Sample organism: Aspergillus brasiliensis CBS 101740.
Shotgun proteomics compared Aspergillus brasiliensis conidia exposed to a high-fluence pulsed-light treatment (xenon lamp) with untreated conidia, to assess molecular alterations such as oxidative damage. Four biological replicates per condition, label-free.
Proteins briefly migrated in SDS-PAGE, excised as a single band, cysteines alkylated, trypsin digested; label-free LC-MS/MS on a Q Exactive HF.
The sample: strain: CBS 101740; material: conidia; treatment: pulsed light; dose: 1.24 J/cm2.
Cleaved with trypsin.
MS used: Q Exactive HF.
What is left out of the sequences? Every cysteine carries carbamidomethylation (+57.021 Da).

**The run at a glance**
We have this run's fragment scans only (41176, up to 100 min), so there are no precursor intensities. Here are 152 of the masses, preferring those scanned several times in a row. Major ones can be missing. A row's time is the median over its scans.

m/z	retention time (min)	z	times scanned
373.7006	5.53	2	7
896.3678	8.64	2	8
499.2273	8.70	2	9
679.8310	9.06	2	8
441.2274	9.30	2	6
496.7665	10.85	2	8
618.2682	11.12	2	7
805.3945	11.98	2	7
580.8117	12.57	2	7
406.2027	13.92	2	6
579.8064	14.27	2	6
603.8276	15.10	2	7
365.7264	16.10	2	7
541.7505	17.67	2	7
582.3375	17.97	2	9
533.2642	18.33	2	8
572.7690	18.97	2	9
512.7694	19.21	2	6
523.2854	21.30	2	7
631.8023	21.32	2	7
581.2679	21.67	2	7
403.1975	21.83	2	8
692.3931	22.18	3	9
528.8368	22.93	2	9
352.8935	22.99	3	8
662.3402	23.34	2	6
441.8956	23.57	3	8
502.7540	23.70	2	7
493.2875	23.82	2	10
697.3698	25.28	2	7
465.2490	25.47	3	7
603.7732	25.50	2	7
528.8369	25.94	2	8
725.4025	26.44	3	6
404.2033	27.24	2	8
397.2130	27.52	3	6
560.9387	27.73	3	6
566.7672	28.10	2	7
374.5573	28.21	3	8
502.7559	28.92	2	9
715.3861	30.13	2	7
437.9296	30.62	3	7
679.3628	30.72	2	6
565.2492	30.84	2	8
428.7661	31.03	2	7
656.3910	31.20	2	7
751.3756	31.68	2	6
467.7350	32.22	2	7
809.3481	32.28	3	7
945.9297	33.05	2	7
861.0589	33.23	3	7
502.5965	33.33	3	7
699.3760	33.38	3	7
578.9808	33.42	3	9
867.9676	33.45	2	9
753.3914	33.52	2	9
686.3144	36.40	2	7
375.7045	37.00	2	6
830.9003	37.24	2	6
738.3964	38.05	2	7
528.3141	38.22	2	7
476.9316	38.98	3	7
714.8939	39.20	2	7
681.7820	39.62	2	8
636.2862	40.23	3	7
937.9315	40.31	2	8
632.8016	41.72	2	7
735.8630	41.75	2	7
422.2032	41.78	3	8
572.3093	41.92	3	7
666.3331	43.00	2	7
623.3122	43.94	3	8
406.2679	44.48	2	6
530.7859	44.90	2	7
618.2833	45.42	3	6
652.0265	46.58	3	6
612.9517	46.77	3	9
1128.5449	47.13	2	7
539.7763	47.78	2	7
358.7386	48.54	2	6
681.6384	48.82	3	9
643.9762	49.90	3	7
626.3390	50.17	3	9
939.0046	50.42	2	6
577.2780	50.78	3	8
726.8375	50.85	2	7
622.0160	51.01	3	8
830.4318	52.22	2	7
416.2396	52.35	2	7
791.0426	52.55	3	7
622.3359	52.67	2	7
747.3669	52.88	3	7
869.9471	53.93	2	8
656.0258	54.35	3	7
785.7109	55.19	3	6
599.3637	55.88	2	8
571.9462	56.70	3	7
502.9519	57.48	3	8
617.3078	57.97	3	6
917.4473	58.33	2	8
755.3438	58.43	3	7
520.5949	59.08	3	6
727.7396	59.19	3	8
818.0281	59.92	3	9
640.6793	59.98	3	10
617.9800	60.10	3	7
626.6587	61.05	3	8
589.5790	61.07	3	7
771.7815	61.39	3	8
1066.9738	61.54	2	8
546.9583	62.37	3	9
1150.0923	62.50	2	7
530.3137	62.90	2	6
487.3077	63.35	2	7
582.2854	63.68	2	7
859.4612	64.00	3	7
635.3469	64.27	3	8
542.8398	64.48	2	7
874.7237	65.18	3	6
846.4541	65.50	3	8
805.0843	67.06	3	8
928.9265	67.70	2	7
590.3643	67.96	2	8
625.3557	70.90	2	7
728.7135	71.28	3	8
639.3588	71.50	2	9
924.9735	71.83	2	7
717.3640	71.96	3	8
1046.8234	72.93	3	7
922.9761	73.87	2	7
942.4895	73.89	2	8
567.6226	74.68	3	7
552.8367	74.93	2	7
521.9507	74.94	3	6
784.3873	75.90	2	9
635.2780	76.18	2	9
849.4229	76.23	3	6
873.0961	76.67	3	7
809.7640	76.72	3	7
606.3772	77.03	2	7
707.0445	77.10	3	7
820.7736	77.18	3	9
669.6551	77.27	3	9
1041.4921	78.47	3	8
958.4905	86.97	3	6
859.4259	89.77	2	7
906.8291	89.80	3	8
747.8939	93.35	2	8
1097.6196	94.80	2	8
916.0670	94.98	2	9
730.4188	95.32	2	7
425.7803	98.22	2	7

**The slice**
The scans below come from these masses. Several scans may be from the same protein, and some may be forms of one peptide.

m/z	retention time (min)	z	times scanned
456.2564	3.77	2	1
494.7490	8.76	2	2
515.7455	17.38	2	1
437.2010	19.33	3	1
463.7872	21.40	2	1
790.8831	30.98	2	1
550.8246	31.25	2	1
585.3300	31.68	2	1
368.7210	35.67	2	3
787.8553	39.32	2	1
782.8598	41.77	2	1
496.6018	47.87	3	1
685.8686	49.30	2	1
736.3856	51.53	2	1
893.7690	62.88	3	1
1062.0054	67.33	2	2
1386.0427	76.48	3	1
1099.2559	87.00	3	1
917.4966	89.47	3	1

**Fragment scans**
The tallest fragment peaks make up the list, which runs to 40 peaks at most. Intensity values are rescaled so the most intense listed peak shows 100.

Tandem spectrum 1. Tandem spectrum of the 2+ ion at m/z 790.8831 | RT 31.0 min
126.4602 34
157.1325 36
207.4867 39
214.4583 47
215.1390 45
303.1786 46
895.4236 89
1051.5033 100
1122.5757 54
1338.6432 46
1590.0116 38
Assigned peaks: 215.14: a2, 303.18: y2, 895.42: y7, 1051.50: y9, 1122.58: y10, 1338.64: y12
Ranking:
#1 LESEAGVTYNDVQR	90%

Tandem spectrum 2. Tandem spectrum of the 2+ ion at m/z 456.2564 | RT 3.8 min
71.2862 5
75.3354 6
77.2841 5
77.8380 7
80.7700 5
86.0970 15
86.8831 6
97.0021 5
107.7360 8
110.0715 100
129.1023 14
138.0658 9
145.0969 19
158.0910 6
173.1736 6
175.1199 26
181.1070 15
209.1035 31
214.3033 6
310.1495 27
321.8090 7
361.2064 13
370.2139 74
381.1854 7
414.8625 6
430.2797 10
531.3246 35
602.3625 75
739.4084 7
Assigned peaks: 110.07: immonium H, 145.10: a2, 158.09: y1-NH3, 175.12: y1, 181.11: AH-CO internal, 209.10: AH internal, 310.15: b3, 361.21: y7-H2O²⁺, 370.21: y7²⁺, 381.19: b4, 430.28: y4, 531.32: y5, 602.36: y6, 739.41: y7
Ranking:
#1 TAHATGVVR	99%

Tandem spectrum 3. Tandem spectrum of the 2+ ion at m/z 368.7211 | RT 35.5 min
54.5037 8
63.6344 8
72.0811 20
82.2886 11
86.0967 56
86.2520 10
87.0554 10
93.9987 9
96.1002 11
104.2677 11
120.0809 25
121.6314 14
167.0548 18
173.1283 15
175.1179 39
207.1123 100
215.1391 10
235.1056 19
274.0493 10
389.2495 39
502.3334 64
Assigned peaks: 86.10: immonium L/I, 120.08: immonium F, 207.11: a2, 235.11: b2, 389.25: y4, 502.33: y5
Ranking:
#1 SFLGKGK	75%
#2 something unlisted	25%

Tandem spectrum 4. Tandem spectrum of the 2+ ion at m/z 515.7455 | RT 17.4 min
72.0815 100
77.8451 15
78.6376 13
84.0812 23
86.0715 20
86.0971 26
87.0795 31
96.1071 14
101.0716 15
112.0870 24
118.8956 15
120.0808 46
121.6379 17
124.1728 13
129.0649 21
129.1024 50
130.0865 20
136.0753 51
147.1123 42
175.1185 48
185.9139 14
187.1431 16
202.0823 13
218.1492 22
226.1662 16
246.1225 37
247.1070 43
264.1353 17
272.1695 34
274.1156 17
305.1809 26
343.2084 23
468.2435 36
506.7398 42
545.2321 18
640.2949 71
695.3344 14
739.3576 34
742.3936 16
Assigned peaks: 72.08: immonium V, 84.08: immonium K-NH3, 101.07: a1, 129.10: y1-H2O, 130.09: y1-NH3, 136.08: immonium Y, 147.11: y1, 218.15: y2, 264.14: a2, 274.12: b2-H2O, 305.18: y3, 468.24: y4, 506.74: precursor-H2O²⁺, 545.23: b5-H2O, 640.29: y6, 739.36: y7
Ranking:
#1 QYVGDYSAK	99%

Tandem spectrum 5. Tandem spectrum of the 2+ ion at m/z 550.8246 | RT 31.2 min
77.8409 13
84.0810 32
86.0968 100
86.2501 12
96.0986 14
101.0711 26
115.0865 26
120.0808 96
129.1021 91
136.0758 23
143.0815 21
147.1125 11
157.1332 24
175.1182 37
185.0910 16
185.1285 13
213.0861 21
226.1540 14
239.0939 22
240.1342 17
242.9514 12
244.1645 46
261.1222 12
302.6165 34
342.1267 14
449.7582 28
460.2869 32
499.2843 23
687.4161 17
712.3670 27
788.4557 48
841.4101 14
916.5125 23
Assigned peaks: 86.10: immonium L/I, 101.07: immonium Q, 157.13: a2, 175.12: y1, 185.13: b2, 449.76: y8-H2O²⁺, 460.29: y4, 687.42: y6, 788.46: y7, 916.51: y8
Ranking:
#1 IAQTNITLAR	99%

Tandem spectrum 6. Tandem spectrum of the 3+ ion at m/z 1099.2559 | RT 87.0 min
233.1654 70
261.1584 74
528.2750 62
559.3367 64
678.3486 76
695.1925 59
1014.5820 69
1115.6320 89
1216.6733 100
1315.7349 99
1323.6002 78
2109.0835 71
Assigned peaks: 233.17: a2, 261.16: b2, 559.34: y5, 1014.58: y10, 1115.63: y11, 1216.67: y12, 1315.73: y13
Ranking:
#1 FLAPNPAQSEDTHSSLVALVTTGGDLLIADLK with an M+2 precursor	55%
#2 something unlisted	45%

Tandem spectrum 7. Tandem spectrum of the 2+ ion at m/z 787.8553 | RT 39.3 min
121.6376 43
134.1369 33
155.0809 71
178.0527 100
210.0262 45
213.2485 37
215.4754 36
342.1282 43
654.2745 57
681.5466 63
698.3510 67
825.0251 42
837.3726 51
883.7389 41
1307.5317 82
Assigned peaks: 155.08: b2, 342.13: PED internal, 654.27: y12²⁺, 837.37: y8, 1307.53: y12
Ranking:
#1 GPLPEDEGTGADNFR	60%
#2 something unlisted	40%

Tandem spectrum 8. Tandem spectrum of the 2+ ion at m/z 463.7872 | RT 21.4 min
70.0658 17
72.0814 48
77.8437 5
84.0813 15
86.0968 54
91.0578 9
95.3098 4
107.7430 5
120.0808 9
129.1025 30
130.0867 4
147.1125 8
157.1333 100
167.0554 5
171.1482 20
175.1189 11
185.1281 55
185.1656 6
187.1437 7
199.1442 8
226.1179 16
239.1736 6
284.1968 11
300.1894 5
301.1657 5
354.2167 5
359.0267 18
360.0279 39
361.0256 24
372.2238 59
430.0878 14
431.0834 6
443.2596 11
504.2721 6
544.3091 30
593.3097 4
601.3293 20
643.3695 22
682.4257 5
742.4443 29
Assigned peaks: 70.07: immonium P, 72.08: immonium V, 84.08: immonium K-NH3, 86.10: immonium L/I, 129.10: y1-H2O, 130.09: y1-NH3, 147.11: y1, 157.13: a2, 171.15: VV-CO internal, 185.13: b2, 199.14: VV internal, 226.12: PQ internal, 284.20: b3, 300.19: VVT internal, 372.22: y3, 443.26: y4, 544.31: y5, 742.44: y7
Ranking:
#1 AIVVTAPQK	99%

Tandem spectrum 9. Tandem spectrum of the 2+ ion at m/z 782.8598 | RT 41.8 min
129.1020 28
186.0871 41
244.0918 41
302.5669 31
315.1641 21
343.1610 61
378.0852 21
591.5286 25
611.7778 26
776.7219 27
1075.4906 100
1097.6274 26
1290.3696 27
Assigned peaks: 186.09: GQ internal, 244.09: b2, 315.16: a3, 343.16: b3, 611.78: y10²⁺, 1075.49: y9
Ranking:
#1 NEVFPGQEFNNNR	90%

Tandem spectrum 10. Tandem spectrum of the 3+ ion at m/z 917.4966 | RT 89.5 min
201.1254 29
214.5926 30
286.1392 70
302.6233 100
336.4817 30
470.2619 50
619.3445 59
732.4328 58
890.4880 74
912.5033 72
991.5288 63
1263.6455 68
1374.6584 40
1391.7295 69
Assigned peaks: 201.13: a2, 286.14: b3, 470.26: b5, 619.34: y5, 732.43: y6, 890.49: y8, 991.53: y9, 1263.65: y12, 1391.73: y14
Ranking:
#1 DLGLALTAVQLYVGAGNTTSAITTLER with an M+2 precursor	80%
#2 DLGLALTAVQ[Deamidated]LYVGAGNTTSAITTLER with an M+1 precursor	10%

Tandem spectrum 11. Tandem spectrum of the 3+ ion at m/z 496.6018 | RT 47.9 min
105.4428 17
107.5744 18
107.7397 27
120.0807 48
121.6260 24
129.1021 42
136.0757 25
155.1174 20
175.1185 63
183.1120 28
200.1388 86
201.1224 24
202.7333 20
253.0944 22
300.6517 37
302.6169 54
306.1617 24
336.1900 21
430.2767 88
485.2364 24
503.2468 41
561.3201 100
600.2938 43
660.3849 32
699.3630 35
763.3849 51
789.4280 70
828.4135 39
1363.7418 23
Assigned peaks: 175.12: y1, 300.65: b6²⁺, 430.28: y4, 485.24: b5-H2O, 503.25: b5, 561.32: y5, 600.29: b6, 660.38: y6, 699.36: b7, 789.43: y7, 828.41: b8
Ranking:
#1 TGKTDPVEVMAALR	99%

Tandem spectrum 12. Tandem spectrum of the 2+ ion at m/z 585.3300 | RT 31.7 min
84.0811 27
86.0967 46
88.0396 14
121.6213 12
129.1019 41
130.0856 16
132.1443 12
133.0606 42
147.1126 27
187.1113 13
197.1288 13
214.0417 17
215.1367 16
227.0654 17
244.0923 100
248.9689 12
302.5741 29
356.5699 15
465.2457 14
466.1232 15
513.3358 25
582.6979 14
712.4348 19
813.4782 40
Assigned peaks: 84.08: immonium K-NH3, 86.10: immonium L/I, 88.04: a1, 129.10: y1-H2O, 130.09: y1-NH3, 147.11: y1, 197.13: PV internal, 215.14: LT internal, 227.07: b2-NH3, 244.09: b2, 513.34: y5, 712.43: y7, 813.48: y8
Ranking:
#1 DQLTAQPVAVK	99%

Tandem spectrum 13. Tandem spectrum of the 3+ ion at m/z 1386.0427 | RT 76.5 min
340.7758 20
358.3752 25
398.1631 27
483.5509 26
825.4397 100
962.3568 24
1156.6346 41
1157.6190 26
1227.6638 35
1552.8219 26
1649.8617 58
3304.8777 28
Assigned peaks: 398.16: DPAN internal, 825.44: y16²⁺, 1156.63: y11, 1227.66: y12, 1552.82: y15, 1649.86: y16
Ranking:
#1 GNNYAYLVTDEPTKESVIIDPANPPEVAPTLQSQINAGK with an M+2 precursor	55%
#2 something unlisted	45%

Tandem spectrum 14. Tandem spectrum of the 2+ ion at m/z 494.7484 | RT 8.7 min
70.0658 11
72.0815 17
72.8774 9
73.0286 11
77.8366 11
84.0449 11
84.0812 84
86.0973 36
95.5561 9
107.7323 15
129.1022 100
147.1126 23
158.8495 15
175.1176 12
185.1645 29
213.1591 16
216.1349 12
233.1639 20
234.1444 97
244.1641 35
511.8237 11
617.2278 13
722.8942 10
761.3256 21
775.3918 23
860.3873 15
Assigned peaks: -
Ranking: no peptide assigned

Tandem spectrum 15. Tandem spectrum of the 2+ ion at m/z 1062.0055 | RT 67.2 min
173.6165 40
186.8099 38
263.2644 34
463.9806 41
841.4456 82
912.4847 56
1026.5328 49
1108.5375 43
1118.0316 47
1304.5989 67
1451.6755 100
Assigned peaks: 841.45: y8, 912.48: y9, 1026.53: y10, 1304.60: y12, 1451.68: y13
Ranking:
#1 SLGADEVFDYNAPNAAAEIR	90%

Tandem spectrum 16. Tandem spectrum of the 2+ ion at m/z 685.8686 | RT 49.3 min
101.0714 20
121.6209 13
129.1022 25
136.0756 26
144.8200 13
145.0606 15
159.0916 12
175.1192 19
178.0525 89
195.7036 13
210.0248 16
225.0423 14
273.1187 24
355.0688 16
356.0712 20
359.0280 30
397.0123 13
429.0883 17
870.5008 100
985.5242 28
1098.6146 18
Assigned peaks: 101.07: immonium Q, 145.06: b2, 175.12: y1, 273.12: b3, 870.50: y8, 985.52: y9, 1098.61: y10
Ranking:
#1 SGQLDPAIEVVSR	90%

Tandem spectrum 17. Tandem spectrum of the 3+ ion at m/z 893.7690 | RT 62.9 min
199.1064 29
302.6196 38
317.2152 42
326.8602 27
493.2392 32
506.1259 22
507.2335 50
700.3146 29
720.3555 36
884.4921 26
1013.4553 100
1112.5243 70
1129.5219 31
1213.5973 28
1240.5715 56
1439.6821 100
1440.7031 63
Assigned peaks: 317.22: y3, 507.23: b10²⁺, 700.31: b6, 720.36: y13²⁺, 1013.46: b10, 1112.52: b11, 1213.60: y11, 1240.57: b12, 1439.68: y13
Ranking:
#1 VCGFVHGANAVQPEDGTFAEYIVAK	90%

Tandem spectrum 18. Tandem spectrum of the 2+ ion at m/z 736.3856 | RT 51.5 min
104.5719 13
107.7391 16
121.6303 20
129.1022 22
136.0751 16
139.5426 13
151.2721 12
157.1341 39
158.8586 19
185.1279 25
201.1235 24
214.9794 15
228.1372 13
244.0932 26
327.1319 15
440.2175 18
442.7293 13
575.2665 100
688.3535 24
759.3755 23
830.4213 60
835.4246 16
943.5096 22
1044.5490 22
Assigned peaks: 129.10: y1-H2O, 157.13: a2, 185.13: b2, 244.09: NE internal, 575.27: y5, 688.35: y6, 759.38: y7, 830.42: y8, 943.51: y9, 1044.55: y10
Ranking:
#1 ALNETLAALPDDTK	99%

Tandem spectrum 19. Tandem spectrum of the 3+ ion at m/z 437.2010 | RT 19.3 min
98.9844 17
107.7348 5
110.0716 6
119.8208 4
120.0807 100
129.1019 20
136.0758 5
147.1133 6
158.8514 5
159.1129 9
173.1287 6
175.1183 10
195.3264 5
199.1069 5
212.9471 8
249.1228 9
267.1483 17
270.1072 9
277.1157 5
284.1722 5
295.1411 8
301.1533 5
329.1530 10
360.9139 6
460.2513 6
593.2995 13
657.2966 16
Assigned peaks: 110.07: immonium H, 120.08: immonium F, 129.10: y1-H2O, 147.11: y1, 249.12: FE-CO internal, 267.15: a2, 277.12: FE internal, 284.17: y2, 295.14: b2, 329.15: y5²⁺, 593.30: y5-CH4SO, 657.30: y5
Ranking:
#1 FFEGTAPEM[Oxidation]HK	90%

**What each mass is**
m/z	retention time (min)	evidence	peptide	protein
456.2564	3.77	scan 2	TAHATGVVR	Reticulon-like protein (A0A1L9UNV0)
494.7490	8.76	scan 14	unknown	-
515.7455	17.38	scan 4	QYVGDYSAK	Reticulon-like protein (A0A1L9UNV0)
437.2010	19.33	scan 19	FFEGTAPEM[Oxidation]HK	hydroxyacylglutathione hydrolase (A0A1L9V054)
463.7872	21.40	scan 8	AIVVTAPQK	Enoyl reductase (ER) domain-containing protein (A0A1L9UES5)
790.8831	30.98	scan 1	LESEAGVTYNDVQR	Phospholipase (A0A1L9ULB3)
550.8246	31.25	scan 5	IAQTNITLAR	Signal recognition particle subunit SRP72 (A0A1L9UGV9)
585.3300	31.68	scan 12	DQLTAQPVAVK	Mitogen-activated protein kinase (A0A1L9UPF0)
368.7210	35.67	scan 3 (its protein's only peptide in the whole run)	SFLGKGK (uncertain)	Major facilitator superfamily (MFS) profile domain-containing protein (A0A1L9U249), if the peptide is right (rests on one peptide)
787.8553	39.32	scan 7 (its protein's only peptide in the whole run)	GPLPEDEGTGADNFR (uncertain)	Urease (A0A1L9UU29), if the peptide is right (rests on one peptide)
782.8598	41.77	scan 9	NEVFPGQEFNNNR	Phospholipase (A0A1L9ULB3)
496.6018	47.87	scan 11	TGKTDPVEVMAALR	hydroxyacylglutathione hydrolase (A0A1L9V054)
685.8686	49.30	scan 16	SGQLDPAIEVVSR	Signal recognition particle subunit SRP72 (A0A1L9UGV9)
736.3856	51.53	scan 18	ALNETLAALPDDTK	hydroxyacylglutathione hydrolase (A0A1L9V054)
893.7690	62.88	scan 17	VCGFVHGANAVQPEDGTFAEYIVAK	Enoyl reductase (ER) domain-containing protein (A0A1L9UES5)
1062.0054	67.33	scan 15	SLGADEVFDYNAPNAAAEIR	Enoyl reductase (ER) domain-containing protein (A0A1L9UES5)
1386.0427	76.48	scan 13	GNNYAYLVTDEPTKESVIIDPANPPEVAPTLQSQINAGK with an M+2 precursor (uncertain)	hydroxyacylglutathione hydrolase (A0A1L9V054), if the peptide is right
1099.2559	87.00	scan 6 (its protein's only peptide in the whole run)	FLAPNPAQSEDTHSSLVALVTTGGDLLIADLK with an M+2 precursor (uncertain)	Nucleoporin Nup159/Nup146 N-terminal domain-containing protein (A0A1L9V1Y5), if the peptide is right (rests on one peptide)
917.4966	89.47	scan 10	DLGLALTAVQLYVGAGNTTSAITTLER with an M+2 precursor (uncertain)	Signal recognition particle subunit SRP72 (A0A1L9UGV9)

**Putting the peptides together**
- Scans 1 and 9: 2 peptides of Phospholipase (ASPBRDRAFT_29331, A0A1L9ULB3). These scans cover residues 241-253 and 515-528 of its 840 residues.
- Scans 2 and 4: 2 peptides of Reticulon-like protein (ASPBRDRAFT_73790, A0A1L9UNV0). These scans cover residues 238-255 of its 325 residues.
- Scans 5, 10 and 16: 3 peptides of Signal recognition particle subunit SRP72 (ASPBRDRAFT_594660, A0A1L9UGV9). These scans cover residues 81-93, 256-265 and 370-396 of its 653 residues.
- Scans 8, 15 and 17: 3 peptides of Enoyl reductase (ER) domain-containing protein (ASPBRDRAFT_45465, A0A1L9UES5). These scans cover residues 5-13, 82-106 and 195-214 of its 349 residues.
- Scans 11, 18 and 19: 3 peptides of hydroxyacylglutathione hydrolase (ASPBRDRAFT_202333, A0A1L9V054). These scans cover residues 545-569 and 633-646 of its 652 residues. Scan 13 may belong here too.